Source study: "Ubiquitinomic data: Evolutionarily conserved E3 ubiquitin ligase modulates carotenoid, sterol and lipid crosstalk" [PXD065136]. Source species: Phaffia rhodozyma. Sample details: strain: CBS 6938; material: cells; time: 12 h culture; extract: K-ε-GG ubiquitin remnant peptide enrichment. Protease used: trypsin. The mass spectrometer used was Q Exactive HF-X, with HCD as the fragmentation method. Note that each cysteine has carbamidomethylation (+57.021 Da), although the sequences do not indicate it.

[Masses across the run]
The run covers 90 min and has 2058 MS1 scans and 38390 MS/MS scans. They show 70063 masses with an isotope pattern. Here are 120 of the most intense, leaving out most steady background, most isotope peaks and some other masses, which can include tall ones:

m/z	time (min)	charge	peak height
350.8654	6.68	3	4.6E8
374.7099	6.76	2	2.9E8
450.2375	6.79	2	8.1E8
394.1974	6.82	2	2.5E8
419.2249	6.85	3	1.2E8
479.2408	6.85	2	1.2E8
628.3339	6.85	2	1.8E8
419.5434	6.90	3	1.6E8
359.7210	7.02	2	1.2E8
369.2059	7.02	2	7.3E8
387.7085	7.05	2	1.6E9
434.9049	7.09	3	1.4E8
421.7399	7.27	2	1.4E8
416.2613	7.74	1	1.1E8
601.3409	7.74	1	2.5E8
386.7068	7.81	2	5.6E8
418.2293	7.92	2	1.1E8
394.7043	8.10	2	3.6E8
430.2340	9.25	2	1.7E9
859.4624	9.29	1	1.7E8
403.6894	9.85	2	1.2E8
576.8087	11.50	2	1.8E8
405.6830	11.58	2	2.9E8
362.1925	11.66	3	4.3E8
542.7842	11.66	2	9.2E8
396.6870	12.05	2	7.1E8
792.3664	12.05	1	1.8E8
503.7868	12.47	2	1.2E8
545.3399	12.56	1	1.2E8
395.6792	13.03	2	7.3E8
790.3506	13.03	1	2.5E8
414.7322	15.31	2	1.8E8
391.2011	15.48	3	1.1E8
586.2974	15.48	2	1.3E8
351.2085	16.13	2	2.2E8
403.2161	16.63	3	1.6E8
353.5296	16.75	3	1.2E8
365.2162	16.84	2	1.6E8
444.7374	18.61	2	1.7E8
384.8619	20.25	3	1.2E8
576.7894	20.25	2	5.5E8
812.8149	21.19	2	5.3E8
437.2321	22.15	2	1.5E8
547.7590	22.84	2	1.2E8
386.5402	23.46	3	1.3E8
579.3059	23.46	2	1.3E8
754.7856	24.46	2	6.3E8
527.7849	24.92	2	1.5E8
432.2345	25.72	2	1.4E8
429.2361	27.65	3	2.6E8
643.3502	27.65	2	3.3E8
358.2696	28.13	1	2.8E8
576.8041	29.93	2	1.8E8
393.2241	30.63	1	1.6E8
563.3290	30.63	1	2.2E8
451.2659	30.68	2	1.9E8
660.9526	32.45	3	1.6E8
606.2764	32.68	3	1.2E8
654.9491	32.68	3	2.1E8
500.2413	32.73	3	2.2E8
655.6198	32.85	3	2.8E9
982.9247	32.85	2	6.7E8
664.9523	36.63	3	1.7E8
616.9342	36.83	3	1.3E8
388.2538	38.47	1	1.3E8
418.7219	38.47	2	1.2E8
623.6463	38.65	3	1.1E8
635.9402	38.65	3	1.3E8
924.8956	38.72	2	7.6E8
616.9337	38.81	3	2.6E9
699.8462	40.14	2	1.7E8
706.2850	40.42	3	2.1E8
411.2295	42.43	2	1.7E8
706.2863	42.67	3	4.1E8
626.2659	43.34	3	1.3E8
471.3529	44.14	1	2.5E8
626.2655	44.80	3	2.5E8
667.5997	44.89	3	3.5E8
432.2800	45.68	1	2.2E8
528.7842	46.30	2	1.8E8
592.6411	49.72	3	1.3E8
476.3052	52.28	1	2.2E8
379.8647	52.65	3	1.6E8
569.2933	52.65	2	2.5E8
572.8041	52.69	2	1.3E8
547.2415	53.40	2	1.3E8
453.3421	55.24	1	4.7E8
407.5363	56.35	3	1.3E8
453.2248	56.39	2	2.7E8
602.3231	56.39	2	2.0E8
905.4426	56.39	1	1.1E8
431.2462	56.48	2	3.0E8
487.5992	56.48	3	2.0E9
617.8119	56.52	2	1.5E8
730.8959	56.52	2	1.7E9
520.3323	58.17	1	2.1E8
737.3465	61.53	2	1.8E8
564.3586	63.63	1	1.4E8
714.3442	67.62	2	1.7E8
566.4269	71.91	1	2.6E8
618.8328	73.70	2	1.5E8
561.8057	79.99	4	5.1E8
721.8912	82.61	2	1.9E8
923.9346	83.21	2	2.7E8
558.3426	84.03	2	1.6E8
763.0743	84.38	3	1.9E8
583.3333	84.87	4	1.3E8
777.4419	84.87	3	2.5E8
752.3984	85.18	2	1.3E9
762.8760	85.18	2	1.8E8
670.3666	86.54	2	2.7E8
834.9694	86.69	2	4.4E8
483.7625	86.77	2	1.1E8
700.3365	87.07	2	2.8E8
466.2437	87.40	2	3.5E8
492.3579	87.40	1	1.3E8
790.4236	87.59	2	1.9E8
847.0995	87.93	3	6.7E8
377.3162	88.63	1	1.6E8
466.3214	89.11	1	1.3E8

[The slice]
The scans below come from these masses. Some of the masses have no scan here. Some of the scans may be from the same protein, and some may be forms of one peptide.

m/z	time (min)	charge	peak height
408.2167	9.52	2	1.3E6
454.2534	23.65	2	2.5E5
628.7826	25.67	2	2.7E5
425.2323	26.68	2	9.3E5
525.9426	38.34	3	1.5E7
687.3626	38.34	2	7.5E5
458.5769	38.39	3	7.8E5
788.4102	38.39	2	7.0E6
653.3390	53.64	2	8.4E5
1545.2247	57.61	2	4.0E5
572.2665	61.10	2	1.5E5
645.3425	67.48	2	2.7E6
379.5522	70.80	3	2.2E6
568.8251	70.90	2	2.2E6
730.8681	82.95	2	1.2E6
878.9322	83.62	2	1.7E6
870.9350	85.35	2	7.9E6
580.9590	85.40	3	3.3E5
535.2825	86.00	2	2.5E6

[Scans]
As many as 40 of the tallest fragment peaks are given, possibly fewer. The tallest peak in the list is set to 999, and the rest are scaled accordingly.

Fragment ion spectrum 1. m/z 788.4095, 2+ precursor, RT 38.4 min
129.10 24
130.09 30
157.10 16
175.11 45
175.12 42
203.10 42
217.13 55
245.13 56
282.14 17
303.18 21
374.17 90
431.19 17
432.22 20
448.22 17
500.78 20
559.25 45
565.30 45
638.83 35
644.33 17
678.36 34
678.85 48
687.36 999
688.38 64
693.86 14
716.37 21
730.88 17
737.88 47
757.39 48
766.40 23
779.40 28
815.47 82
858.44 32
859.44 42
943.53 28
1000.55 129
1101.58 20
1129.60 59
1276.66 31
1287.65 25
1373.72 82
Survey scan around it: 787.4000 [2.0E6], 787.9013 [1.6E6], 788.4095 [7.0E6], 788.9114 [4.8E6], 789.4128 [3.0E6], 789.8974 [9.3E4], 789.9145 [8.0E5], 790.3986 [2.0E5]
Top hit: TTPFEGQKPGTSGLR, 99%
Peak assignments:
129.10 24 unassigned
130.09 30 unassigned
157.10 16 unassigned
175.11 45 a2
175.12 42 y1
203.10 42 b2
217.13 55 int. PF-CO
245.13 56 int. PF
282.14 17 b3-H2O
303.18 21 unassigned
374.17 90 int. PFE
431.19 17 int. PFEG
432.22 20 unassigned
448.22 17 unassigned
500.78 20 y10++
559.25 45 int. PFEGQ
565.30 45 y11++
638.83 35 y12++
644.33 17 unassigned
678.36 34 y13-H2O++
678.85 48 y13-NH3++
687.36 999 y13++
688.38 64 unassigned
693.86 14 unassigned
716.37 21 unassigned
730.88 17 unassigned
737.88 47 y14++
757.39 48 unassigned
766.40 23 unassigned
779.40 28 parent-H2O++
815.47 82 y8
858.44 32 unassigned
859.44 42 unassigned
943.53 28 y9
1000.55 129 y10
1101.58 20 unassigned
1129.60 59 y11
1276.66 31 y12
1287.65 25 unassigned
1373.72 82 y13

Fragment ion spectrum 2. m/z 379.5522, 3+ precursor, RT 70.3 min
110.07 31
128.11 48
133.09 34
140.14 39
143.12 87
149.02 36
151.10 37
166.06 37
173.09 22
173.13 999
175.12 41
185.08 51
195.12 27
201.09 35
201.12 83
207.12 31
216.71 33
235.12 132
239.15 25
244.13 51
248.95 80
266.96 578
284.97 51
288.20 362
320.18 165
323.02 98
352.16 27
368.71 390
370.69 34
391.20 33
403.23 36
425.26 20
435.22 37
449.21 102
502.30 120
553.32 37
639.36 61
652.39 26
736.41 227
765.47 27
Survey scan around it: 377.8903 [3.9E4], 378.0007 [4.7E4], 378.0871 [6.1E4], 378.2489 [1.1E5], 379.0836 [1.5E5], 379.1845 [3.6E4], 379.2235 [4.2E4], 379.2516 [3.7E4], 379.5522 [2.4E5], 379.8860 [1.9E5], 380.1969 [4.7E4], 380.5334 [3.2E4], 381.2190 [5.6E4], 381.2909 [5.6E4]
Top hit: SISIPHVDLR, 99%
Peak assignments:
110.07 31 immonium H
128.11 48 unassigned
133.09 34 unassigned
140.14 39 unassigned
143.12 87 unassigned
149.02 36 unassigned
151.10 37 unassigned
166.06 37 unassigned
173.09 22 unassigned
173.13 999 a2
175.12 41 y1
185.08 51 unassigned
195.12 27 unassigned
201.09 35 unassigned
201.12 83 b2
207.12 31 int. PH-CO
216.71 33 unassigned
235.12 132 int. PH
239.15 25 unassigned
244.13 51 unassigned
248.95 80 unassigned
266.96 578 unassigned
284.97 51 unassigned
288.20 362 y2
320.18 165 y5++
323.02 98 unassigned
352.16 27 int. HVD
368.71 390 y6++
370.69 34 unassigned
391.20 33 unassigned
403.23 36 y3
425.26 20 unassigned
435.22 37 unassigned
449.21 102 int. PHVD
502.30 120 y4
553.32 37 unassigned
639.36 61 y5
652.39 26 unassigned
736.41 227 y6
765.47 27 unassigned

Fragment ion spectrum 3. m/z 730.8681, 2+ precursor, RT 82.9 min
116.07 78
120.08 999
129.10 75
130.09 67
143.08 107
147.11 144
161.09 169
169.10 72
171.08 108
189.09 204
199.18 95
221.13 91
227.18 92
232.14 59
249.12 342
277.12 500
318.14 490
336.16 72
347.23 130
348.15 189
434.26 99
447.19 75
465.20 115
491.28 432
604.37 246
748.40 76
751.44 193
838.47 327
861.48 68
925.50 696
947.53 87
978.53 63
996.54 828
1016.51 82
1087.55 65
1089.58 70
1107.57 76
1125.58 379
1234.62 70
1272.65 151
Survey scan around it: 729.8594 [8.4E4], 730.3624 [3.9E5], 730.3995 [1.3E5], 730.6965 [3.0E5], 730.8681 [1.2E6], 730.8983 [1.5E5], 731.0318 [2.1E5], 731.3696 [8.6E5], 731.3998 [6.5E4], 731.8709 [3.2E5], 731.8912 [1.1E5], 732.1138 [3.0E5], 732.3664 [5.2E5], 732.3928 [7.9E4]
Top hit: STFEASSFIGSSLK, 99%
Peak assignments:
116.07 78 unassigned
120.08 999 immonium F
129.10 75 y1-H2O
130.09 67 y1-NH3
143.08 107 unassigned
147.11 144 y1
161.09 169 a2
169.10 72 unassigned
171.08 108 b2-H2O
189.09 204 b2
199.18 95 unassigned
221.13 91 int. TF-CO
227.18 92 unassigned
232.14 59 unassigned
249.12 342 int. TF
277.12 500 int. FE
318.14 490 b3-H2O
336.16 72 b3
347.23 130 y3
348.15 189 int. FEA
434.26 99 y4
447.19 75 b4-H2O
465.20 115 b4
491.28 432 y5
604.37 246 y6
748.40 76 unassigned
751.44 193 y7
838.47 327 y8
861.48 68 unassigned
925.50 696 y9
947.53 87 unassigned
978.53 63 y10-H2O
996.54 828 y10
1016.51 82 unassigned
1087.55 65 unassigned
1089.58 70 unassigned
1107.57 76 y11-H2O
1125.58 379 y11
1234.62 70 unassigned
1272.65 151 y12

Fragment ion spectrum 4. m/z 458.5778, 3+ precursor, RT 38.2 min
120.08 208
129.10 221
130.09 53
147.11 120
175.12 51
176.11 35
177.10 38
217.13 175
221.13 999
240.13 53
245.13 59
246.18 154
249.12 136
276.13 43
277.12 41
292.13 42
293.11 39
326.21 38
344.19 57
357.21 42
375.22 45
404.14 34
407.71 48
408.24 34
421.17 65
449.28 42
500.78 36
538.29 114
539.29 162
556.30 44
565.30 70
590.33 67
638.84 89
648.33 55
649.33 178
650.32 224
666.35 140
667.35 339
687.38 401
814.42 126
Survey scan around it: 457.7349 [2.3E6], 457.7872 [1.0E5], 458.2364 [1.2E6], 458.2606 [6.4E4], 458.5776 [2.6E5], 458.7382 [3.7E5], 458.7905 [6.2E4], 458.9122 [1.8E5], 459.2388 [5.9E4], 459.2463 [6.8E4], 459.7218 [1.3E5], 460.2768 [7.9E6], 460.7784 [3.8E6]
Relative to scan 1, the neutral mass is about 202.09 Da lighter. The two peak together, so the shorter may have broken off the longer in the ion source. Shared peaks include scan 1's y1, y10++, y11++ and y12++.
Top hit: PFEGQKPGTSGLR, 99%
Peak assignments:
120.08 208 immonium F
129.10 221 unassigned
130.09 53 unassigned
147.11 120 unassigned
175.12 51 y1
176.11 35 unassigned
177.10 38 unassigned
217.13 175 a2
221.13 999 unassigned
240.13 53 unassigned
245.13 59 b2
246.18 154 unassigned
249.12 136 unassigned
276.13 43 unassigned
277.12 41 unassigned
292.13 42 unassigned
293.11 39 unassigned
326.21 38 unassigned
344.19 57 y7++
357.21 42 unassigned
375.22 45 unassigned
404.14 34 unassigned
407.71 48 unassigned
408.24 34 y8++
421.17 65 unassigned
449.28 42 unassigned
500.78 36 y10++
538.29 114 unassigned
539.29 162 unassigned
556.30 44 y11-H2O++
565.30 70 y11++
590.33 67 y6
638.84 89 y12++
648.33 55 unassigned
649.33 178 unassigned
650.32 224 unassigned
666.35 140 unassigned
667.35 339 unassigned
687.38 401 y7
814.42 126 unassigned

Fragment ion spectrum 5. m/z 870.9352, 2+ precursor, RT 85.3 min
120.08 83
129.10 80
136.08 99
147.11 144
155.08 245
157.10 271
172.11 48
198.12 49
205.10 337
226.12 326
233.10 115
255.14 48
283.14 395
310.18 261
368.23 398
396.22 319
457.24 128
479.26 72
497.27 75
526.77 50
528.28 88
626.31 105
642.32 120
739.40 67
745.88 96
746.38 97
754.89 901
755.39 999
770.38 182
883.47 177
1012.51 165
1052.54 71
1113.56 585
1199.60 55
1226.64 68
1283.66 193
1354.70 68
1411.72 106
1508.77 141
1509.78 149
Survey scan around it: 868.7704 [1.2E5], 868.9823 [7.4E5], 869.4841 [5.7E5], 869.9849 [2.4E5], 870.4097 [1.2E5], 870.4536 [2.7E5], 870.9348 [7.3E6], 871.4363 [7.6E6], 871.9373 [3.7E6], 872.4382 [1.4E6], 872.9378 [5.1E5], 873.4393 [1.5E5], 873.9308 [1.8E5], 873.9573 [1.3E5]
Top hit: TMPGAGITEIQNAFYK, 99%
Peak assignments:
120.08 83 immonium F
129.10 80 y1-H2O
136.08 99 immonium Y
147.11 144 y1
155.08 245 int. PG
157.10 271 unassigned
172.11 48 unassigned
198.12 49 unassigned
205.10 337 a2
226.12 326 int. PGA
233.10 115 b2
255.14 48 unassigned
283.14 395 int. PGAG
310.18 261 y2
368.23 398 unassigned
396.22 319 int. PGAGI
457.24 128 y3
479.26 72 unassigned
497.27 75 int. PGAGIT
526.77 50 unassigned
528.28 88 y4
626.31 105 unassigned
642.32 120 y5
739.40 67 unassigned
745.88 96 y14-H2O++
746.38 97 y14-H2O++ isotope
754.89 901 y14++
755.39 999 y14++ isotope
770.38 182 y6
883.47 177 y7
1012.51 165 y8
1052.54 71 unassigned
1113.56 585 y9
1199.60 55 unassigned
1226.64 68 y10
1283.66 193 y11
1354.70 68 y12
1411.72 106 y13
1508.77 141 y14
1509.78 149 y14 isotope

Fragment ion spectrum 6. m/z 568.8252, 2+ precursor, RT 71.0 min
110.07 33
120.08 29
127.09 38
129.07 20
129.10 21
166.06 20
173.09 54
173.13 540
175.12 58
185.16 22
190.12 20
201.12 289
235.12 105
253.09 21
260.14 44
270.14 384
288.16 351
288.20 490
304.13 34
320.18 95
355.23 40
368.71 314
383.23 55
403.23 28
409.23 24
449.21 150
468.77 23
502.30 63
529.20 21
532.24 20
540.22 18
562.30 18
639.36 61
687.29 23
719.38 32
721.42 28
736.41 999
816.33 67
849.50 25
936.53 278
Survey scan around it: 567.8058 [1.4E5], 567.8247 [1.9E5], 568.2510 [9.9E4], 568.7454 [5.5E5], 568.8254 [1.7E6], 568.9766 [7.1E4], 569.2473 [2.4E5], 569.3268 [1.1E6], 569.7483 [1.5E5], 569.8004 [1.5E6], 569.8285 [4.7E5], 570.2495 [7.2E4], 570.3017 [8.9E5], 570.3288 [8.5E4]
The same neutral mass as scan 2, at another charge. Recurring here: that scan's y1, y2, y3, y4, y5, y5++, y6 and y6++.
Top hit: SISIPHVDLR, 99%
Peak assignments:
110.07 33 immonium H
120.08 29 unassigned
127.09 38 unassigned
129.07 20 unassigned
129.10 21 unassigned
166.06 20 unassigned
173.09 54 unassigned
173.13 540 a2
175.12 58 y1
185.16 22 unassigned
190.12 20 unassigned
201.12 289 b2
235.12 105 int. PH
253.09 21 unassigned
260.14 44 unassigned
270.14 384 b3-H2O
288.16 351 b3
288.20 490 y2
304.13 34 unassigned
320.18 95 y5++
355.23 40 unassigned
368.71 314 y6++
383.23 55 b4-H2O
403.23 28 y3
409.23 24 unassigned
449.21 150 int. PHVD
468.77 23 y8++
502.30 63 y4
529.20 21 unassigned
532.24 20 unassigned
540.22 18 unassigned
562.30 18 int. PHVDL
639.36 61 y5
687.29 23 unassigned
719.38 32 y6-NH3
721.42 28 unassigned
736.41 999 y6
816.33 67 unassigned
849.50 25 y7
936.53 278 y8

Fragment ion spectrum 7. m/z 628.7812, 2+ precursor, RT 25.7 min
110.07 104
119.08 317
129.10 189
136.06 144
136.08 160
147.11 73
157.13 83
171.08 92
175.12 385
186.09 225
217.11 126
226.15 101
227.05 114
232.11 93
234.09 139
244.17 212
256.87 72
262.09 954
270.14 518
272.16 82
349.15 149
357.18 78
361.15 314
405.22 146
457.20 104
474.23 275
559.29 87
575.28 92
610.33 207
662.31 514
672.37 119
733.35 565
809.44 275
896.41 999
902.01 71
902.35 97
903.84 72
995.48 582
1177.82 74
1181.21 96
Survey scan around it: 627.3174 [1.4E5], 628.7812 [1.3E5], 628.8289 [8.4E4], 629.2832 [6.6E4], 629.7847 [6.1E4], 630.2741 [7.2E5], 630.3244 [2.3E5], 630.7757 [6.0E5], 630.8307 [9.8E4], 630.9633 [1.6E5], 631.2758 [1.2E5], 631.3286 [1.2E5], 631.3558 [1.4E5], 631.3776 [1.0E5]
Top hit: TCVYASTPSDR, 99%
Peak assignments:
110.07 104 unassigned
119.08 317 unassigned
129.10 189 unassigned
136.06 144 unassigned
136.08 160 immonium Y
147.11 73 unassigned
157.13 83 unassigned
171.08 92 unassigned
175.12 385 y1
186.09 225 unassigned
217.11 126 unassigned
226.15 101 unassigned
227.05 114 unassigned
232.11 93 unassigned
234.09 139 a2
244.17 212 unassigned
256.87 72 unassigned
262.09 954 b2
270.14 518 unassigned
272.16 82 unassigned
349.15 149 unassigned
357.18 78 int. ASTP
361.15 314 b3
405.22 146 unassigned
457.20 104 y4-NH3
474.23 275 y4
559.29 87 unassigned
575.28 92 y5
610.33 207 unassigned
662.31 514 y6
672.37 119 unassigned
733.35 565 y7
809.44 275 unassigned
896.41 999 y8
902.01 71 unassigned
902.35 97 unassigned
903.84 72 unassigned
995.48 582 y9
1177.82 74 unassigned
1181.21 96 unassigned

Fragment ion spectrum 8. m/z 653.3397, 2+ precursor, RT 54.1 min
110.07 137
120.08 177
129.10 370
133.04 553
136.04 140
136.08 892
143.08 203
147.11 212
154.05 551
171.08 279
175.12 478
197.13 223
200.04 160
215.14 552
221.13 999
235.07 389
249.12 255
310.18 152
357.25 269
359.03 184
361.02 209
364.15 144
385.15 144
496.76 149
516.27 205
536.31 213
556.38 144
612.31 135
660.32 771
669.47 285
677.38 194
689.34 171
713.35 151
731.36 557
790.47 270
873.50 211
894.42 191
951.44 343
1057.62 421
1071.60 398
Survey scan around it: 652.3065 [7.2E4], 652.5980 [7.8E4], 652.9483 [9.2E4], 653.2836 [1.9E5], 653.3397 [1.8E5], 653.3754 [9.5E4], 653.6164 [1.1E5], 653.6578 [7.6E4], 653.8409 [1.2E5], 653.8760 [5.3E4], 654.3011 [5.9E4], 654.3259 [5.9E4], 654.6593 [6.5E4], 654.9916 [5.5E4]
Top hit: SM[Oxidation]PTSGAIDLVAK, 90%
Peak assignments:
110.07 137 unassigned
120.08 177 unassigned
129.10 370 y1-H2O
133.04 553 unassigned
136.04 140 unassigned
136.08 892 unassigned
143.08 203 unassigned
147.11 212 y1
154.05 551 unassigned
171.08 279 b2-CH4SO
175.12 478 unassigned
197.13 223 unassigned
200.04 160 unassigned
215.14 552 unassigned
221.13 999 unassigned
235.07 389 b2
249.12 255 unassigned
310.18 152 unassigned
357.25 269 unassigned
359.03 184 unassigned
361.02 209 unassigned
364.15 144 unassigned
385.15 144 unassigned
496.76 149 unassigned
516.27 205 unassigned
536.31 213 y11++
556.38 144 unassigned
612.31 135 unassigned
660.32 771 unassigned
669.47 285 unassigned
677.38 194 unassigned
689.34 171 unassigned
713.35 151 unassigned
731.36 557 unassigned
790.47 270 unassigned
873.50 211 y9
894.42 191 unassigned
951.44 343 unassigned
1057.62 421 unassigned
1071.60 398 y11
Probably mixed in: TFDSSVIAKPLK [z=2] - b2 249.12, y3 357.25, b3 364.15, y5 556.38, y6 669.47, y10 1057.62

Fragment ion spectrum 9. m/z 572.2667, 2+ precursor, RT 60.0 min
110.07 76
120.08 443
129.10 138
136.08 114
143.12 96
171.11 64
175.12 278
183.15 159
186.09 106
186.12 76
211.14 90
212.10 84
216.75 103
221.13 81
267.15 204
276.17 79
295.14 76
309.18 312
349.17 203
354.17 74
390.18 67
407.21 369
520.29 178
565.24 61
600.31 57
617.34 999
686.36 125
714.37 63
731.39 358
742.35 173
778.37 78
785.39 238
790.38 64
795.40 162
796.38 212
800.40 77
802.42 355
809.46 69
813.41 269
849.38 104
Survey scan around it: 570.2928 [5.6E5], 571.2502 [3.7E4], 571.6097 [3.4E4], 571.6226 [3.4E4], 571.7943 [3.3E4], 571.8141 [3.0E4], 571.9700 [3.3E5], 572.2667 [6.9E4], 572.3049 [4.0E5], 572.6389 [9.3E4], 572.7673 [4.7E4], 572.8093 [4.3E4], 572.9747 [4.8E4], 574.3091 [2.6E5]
Top hit: FFGNLM[Oxidation]DAGR, 90%
Peak assignments:
110.07 76 unassigned
120.08 443 immonium F
129.10 138 unassigned
136.08 114 unassigned
143.12 96 unassigned
171.11 64 unassigned
175.12 278 y1
183.15 159 unassigned
186.09 106 unassigned
186.12 76 unassigned
211.14 90 unassigned
212.10 84 unassigned
216.75 103 unassigned
221.13 81 unassigned
267.15 204 a2
276.17 79 unassigned
295.14 76 b2
309.18 312 unassigned
349.17 203 unassigned
354.17 74 unassigned
390.18 67 unassigned
407.21 369 unassigned
520.29 178 unassigned
565.24 61 y5
600.31 57 unassigned
617.34 999 unassigned
686.36 125 unassigned
714.37 63 unassigned
731.39 358 unassigned
742.35 173 unassigned
778.37 78 unassigned
785.39 238 y8-CH4SO
790.38 64 unassigned
795.40 162 unassigned
796.38 212 unassigned
800.40 77 unassigned
802.42 355 unassigned
809.46 69 unassigned
813.41 269 unassigned
849.38 104 y8

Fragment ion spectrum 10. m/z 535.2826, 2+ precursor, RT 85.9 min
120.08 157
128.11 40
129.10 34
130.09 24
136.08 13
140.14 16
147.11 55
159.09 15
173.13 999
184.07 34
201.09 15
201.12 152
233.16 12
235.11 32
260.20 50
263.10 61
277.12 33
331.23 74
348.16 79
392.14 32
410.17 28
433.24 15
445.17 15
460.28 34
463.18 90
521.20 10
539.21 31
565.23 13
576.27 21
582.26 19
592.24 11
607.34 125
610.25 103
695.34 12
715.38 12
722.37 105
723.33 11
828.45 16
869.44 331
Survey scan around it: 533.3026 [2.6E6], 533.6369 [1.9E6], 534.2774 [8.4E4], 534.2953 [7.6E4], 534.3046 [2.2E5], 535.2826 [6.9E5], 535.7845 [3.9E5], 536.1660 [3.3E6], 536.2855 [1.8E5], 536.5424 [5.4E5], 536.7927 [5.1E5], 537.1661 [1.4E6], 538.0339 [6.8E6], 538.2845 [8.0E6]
Top hit: SIFDFEAIK, 99%
Peak assignments:
120.08 157 immonium F
128.11 40 unassigned
129.10 34 y1-H2O
130.09 24 y1-NH3
136.08 13 unassigned
140.14 16 unassigned
147.11 55 y1
159.09 15 unassigned
173.13 999 a2
184.07 34 unassigned
201.09 15 int. EA
201.12 152 b2
233.16 12 unassigned
235.11 32 int. FD-CO
260.20 50 y2
263.10 61 int. FD
277.12 33 int. FE
331.23 74 y3
348.16 79 int. FEA
392.14 32 int. DFE
410.17 28 int. FDF
433.24 15 unassigned
445.17 15 unassigned
460.28 34 y4
463.18 90 int. DFEA
521.20 10 unassigned
539.21 31 int. FDFE
565.23 13 unassigned
576.27 21 unassigned
582.26 19 unassigned
592.24 11 unassigned
607.34 125 y5
610.25 103 unassigned
695.34 12 unassigned
715.38 12 unassigned
722.37 105 y6
723.33 11 unassigned
828.45 16 unassigned
869.44 331 y7

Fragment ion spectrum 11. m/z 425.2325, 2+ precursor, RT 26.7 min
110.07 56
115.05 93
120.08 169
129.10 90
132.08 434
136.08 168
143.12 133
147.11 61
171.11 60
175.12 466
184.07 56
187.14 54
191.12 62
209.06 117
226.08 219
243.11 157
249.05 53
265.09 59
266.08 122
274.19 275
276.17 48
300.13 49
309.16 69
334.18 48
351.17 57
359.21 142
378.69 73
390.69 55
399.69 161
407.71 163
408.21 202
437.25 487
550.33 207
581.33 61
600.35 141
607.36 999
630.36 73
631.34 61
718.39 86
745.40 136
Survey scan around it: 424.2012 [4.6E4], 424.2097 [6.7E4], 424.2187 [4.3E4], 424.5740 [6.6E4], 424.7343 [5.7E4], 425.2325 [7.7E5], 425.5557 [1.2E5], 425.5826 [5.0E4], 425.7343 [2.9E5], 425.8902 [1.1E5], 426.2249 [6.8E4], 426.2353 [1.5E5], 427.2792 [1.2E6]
Top hit: NQGLYVR, 99%
Peak assignments:
110.07 56 unassigned
115.05 93 unassigned
120.08 169 unassigned
129.10 90 unassigned
132.08 434 unassigned
136.08 168 immonium Y
143.12 133 int. GL-CO
147.11 61 unassigned
171.11 60 int. GL
175.12 466 y1
184.07 56 unassigned
187.14 54 unassigned
191.12 62 unassigned
209.06 117 unassigned
226.08 219 b2-NH3
243.11 157 b2
249.05 53 unassigned
265.09 59 unassigned
266.08 122 unassigned
274.19 275 y2
276.17 48 unassigned
300.13 49 b3
309.16 69 unassigned
334.18 48 int. GLY
351.17 57 unassigned
359.21 142 unassigned
378.69 73 unassigned
390.69 55 unassigned
399.69 161 unassigned
407.71 163 unassigned
408.21 202 unassigned
437.25 487 y3
550.33 207 y4
581.33 61 unassigned
600.35 141 unassigned
607.36 999 y5
630.36 73 unassigned
631.34 61 unassigned
718.39 86 y6-NH3
745.40 136 unassigned

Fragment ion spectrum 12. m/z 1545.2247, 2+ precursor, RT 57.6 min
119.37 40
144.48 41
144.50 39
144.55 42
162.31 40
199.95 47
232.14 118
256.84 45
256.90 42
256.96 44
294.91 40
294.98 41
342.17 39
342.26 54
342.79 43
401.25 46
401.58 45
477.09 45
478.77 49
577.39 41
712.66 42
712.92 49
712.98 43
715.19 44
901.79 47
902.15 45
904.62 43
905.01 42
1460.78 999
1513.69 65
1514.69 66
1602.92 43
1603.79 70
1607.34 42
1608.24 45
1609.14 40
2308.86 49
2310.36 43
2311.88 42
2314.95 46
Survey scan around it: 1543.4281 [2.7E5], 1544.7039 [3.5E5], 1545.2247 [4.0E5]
Top hit: no reliable match

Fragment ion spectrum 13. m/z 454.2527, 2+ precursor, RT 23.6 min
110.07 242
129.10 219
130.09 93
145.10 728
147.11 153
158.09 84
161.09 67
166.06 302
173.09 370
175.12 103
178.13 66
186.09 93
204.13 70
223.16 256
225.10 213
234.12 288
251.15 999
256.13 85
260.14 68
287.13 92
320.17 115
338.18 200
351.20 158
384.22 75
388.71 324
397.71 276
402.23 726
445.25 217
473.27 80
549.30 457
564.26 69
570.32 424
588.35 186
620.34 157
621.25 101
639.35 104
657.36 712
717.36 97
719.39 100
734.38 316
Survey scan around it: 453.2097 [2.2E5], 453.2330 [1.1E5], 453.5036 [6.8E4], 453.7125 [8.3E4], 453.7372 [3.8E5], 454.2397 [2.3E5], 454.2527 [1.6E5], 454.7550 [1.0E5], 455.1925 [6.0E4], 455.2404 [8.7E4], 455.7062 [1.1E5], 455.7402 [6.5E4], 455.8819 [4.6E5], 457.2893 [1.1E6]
Top hit: LHSPAPGTK, 99%
Peak assignments:
110.07 242 immonium H
129.10 219 y1-H2O
130.09 93 y1-NH3
145.10 728 unassigned
147.11 153 y1
158.09 84 unassigned
161.09 67 unassigned
166.06 302 unassigned
173.09 370 unassigned
175.12 103 unassigned
178.13 66 unassigned
186.09 93 unassigned
204.13 70 unassigned
223.16 256 a2
225.10 213 int. HS
234.12 288 unassigned
251.15 999 b2
256.13 85 int. SPA
260.14 68 unassigned
287.13 92 unassigned
320.17 115 b3-H2O
338.18 200 b3
351.20 158 unassigned
384.22 75 y4-H2O
388.71 324 y8-H2O++
397.71 276 y8++
402.23 726 y4
445.25 217 parent-H2O++
473.27 80 y5
549.30 457 unassigned
564.26 69 unassigned
570.32 424 y6
588.35 186 unassigned
620.34 157 unassigned
621.25 101 unassigned
639.35 104 y7-H2O
657.36 712 y7
717.36 97 unassigned
719.39 100 unassigned
734.38 316 unassigned

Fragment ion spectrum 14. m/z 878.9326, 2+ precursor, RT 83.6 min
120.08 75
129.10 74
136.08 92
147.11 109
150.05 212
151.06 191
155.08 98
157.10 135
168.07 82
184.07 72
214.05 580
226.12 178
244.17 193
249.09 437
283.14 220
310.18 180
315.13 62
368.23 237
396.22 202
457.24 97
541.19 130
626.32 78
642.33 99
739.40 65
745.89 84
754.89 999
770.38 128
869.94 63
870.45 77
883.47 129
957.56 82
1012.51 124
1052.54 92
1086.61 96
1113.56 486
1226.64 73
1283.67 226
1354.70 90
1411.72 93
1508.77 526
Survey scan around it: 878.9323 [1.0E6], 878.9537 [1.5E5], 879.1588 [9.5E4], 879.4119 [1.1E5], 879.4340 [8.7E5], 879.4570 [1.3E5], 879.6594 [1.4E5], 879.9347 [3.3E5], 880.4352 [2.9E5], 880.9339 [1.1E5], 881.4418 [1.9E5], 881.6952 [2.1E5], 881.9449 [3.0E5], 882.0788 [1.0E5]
Compared with scan 5, the neutral mass is about 15.99 Da heavier. Recurring here: that scan's y8, y9, y10, y11, y12, y13, y14 and y14++. Shifted by that mass: that scan's b2 to 249.09.
Top hit: TM[Oxidation]PGAGITEIQNAFYK, 99%
Peak assignments:
120.08 75 immonium F
129.10 74 y1-H2O
136.08 92 immonium Y
147.11 109 y1
150.05 212 unassigned
151.06 191 unassigned
155.08 98 int. PG
157.10 135 unassigned
168.07 82 unassigned
184.07 72 unassigned
214.05 580 unassigned
226.12 178 int. PGA
244.17 193 unassigned
249.09 437 b2
283.14 220 int. PGAG
310.18 180 y2
315.13 62 unassigned
368.23 237 unassigned
396.22 202 int. PGAGI
457.24 97 y3
541.19 130 unassigned
626.32 78 unassigned
642.33 99 y5
739.40 65 unassigned
745.89 84 y14-H2O++
754.89 999 y14++
770.38 128 y6
869.94 63 unassigned
870.45 77 unassigned
883.47 129 y7
957.56 82 unassigned
1012.51 124 y8
1052.54 92 unassigned
1086.61 96 unassigned
1113.56 486 y9
1226.64 73 y10
1283.67 226 y11
1354.70 90 y12
1411.72 93 y13
1508.77 526 y14

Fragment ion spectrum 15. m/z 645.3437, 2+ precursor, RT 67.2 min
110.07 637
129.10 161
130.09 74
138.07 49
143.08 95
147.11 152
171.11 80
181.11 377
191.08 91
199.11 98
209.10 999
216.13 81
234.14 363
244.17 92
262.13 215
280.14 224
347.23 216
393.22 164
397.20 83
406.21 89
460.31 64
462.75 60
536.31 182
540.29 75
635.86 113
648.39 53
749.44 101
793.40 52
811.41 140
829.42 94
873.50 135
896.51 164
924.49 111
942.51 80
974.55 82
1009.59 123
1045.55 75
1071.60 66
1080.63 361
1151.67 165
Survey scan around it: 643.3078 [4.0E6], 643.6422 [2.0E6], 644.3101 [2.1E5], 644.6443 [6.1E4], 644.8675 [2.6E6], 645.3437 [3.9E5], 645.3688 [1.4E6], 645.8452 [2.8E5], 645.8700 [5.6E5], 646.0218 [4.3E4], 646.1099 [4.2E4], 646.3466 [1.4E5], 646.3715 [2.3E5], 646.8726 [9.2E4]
Against scan 8, the neutral mass is about 15.99 Da lighter. The peaks in common include scan 8's y1, y9, y11 and y11++.
Top hit: SMPTSGAIDLVAK, 90%
Peak assignments:
110.07 637 unassigned
129.10 161 y1-H2O
130.09 74 y1-NH3
138.07 49 unassigned
143.08 95 unassigned
147.11 152 y1
171.11 80 unassigned
181.11 377 unassigned
191.08 91 a2
199.11 98 unassigned
209.10 999 unassigned
216.13 81 unassigned
234.14 363 unassigned
244.17 92 unassigned
262.13 215 unassigned
280.14 224 unassigned
347.23 216 unassigned
393.22 164 unassigned
397.20 83 unassigned
406.21 89 unassigned
460.31 64 unassigned
462.75 60 unassigned
536.31 182 y11++
540.29 75 unassigned
635.86 113 unassigned
648.39 53 unassigned
749.44 101 unassigned
793.40 52 unassigned
811.41 140 unassigned
829.42 94 unassigned
873.50 135 y9
896.51 164 unassigned
924.49 111 unassigned
942.51 80 unassigned
974.55 82 y10
1009.59 123 unassigned
1045.55 75 unassigned
1071.60 66 y11
1080.63 361 unassigned
1151.67 165 unassigned
Probably mixed in: HAALFTSTILSK [z=2] - b2 209.10, y2 234.14, b3 280.14, y3 347.23, b4 393.22, y4 460.31, b5 540.29, y6 648.39, y7 749.44, b8 829.42, y8 896.51, b9 942.51, y9 1009.59, y10 1080.63, y11 1151.67

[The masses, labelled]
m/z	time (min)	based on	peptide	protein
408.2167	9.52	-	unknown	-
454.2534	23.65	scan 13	LHSPAPGTK	phosphoglucomutase (alpha-D-glucose-1,6-bisphosphate-dependent) (A0A0F7SJW7)
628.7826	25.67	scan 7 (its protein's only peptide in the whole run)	TCVYASTPSDR	Zn(2)-C6 fungal-type DNA-binding domain (A0A0F7SY07) (rests on one peptide)
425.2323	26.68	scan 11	NQGLYVR	phosphoglucomutase (alpha-D-glucose-1,6-bisphosphate-dependent) (A0A0F7SJW7)
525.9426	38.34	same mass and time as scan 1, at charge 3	TTPFEGQKPGTSGLR	phosphoglucomutase (alpha-D-glucose-1,6-bisphosphate-dependent) (A0A0F7SJW7)
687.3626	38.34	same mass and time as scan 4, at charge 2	PFEGQKPGTSGLR	phosphoglucomutase (alpha-D-glucose-1,6-bisphosphate-dependent) (A0A0F7SJW7)
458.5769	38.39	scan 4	PFEGQKPGTSGLR	phosphoglucomutase (alpha-D-glucose-1,6-bisphosphate-dependent) (A0A0F7SJW7)
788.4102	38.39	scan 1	TTPFEGQKPGTSGLR	phosphoglucomutase (alpha-D-glucose-1,6-bisphosphate-dependent) (A0A0F7SJW7)
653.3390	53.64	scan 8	SM[Oxidation]PTSGAIDLVAK	phosphoglucomutase (alpha-D-glucose-1,6-bisphosphate-dependent) (A0A0F7SJW7)
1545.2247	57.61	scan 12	unknown	-
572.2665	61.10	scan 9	FFGNLM[Oxidation]DAGR	phosphoglucomutase (alpha-D-glucose-1,6-bisphosphate-dependent) (A0A0F7SJW7)
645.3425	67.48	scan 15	SMPTSGAIDLVAK	phosphoglucomutase (alpha-D-glucose-1,6-bisphosphate-dependent) (A0A0F7SJW7)
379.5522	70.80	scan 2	SISIPHVDLR	phosphoglucomutase (alpha-D-glucose-1,6-bisphosphate-dependent) (A0A0F7SJW7)
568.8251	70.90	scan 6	SISIPHVDLR	phosphoglucomutase (alpha-D-glucose-1,6-bisphosphate-dependent) (A0A0F7SJW7)
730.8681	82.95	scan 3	STFEASSFIGSSLK	phosphoglucomutase (alpha-D-glucose-1,6-bisphosphate-dependent) (A0A0F7SJW7)
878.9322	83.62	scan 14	TM[Oxidation]PGAGITEIQNAFYK	phosphoglucomutase (alpha-D-glucose-1,6-bisphosphate-dependent) (A0A0F7SJW7)
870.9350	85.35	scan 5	TMPGAGITEIQNAFYK	phosphoglucomutase (alpha-D-glucose-1,6-bisphosphate-dependent) (A0A0F7SJW7)
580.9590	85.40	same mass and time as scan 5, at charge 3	TMPGAGITEIQNAFYK	phosphoglucomutase (alpha-D-glucose-1,6-bisphosphate-dependent) (A0A0F7SJW7)
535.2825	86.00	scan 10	SIFDFEAIK	phosphoglucomutase (alpha-D-glucose-1,6-bisphosphate-dependent) (A0A0F7SJW7)

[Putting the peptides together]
- Scans 1, 2, 3, 4, 5, 6, 8, 9, 10, 11, 13, 14 and 15: 10 peptides of phosphoglucomutase (alpha-D-glucose-1,6-bisphosphate-dependent) (A0A0F7SJW7, Phaffia rhodozyma). These scans cover residues 12-26, 160-169, 196-204, 207-215, 332-344, 359-368, 406-421, 450-463 and 492-498 of its 567 residues.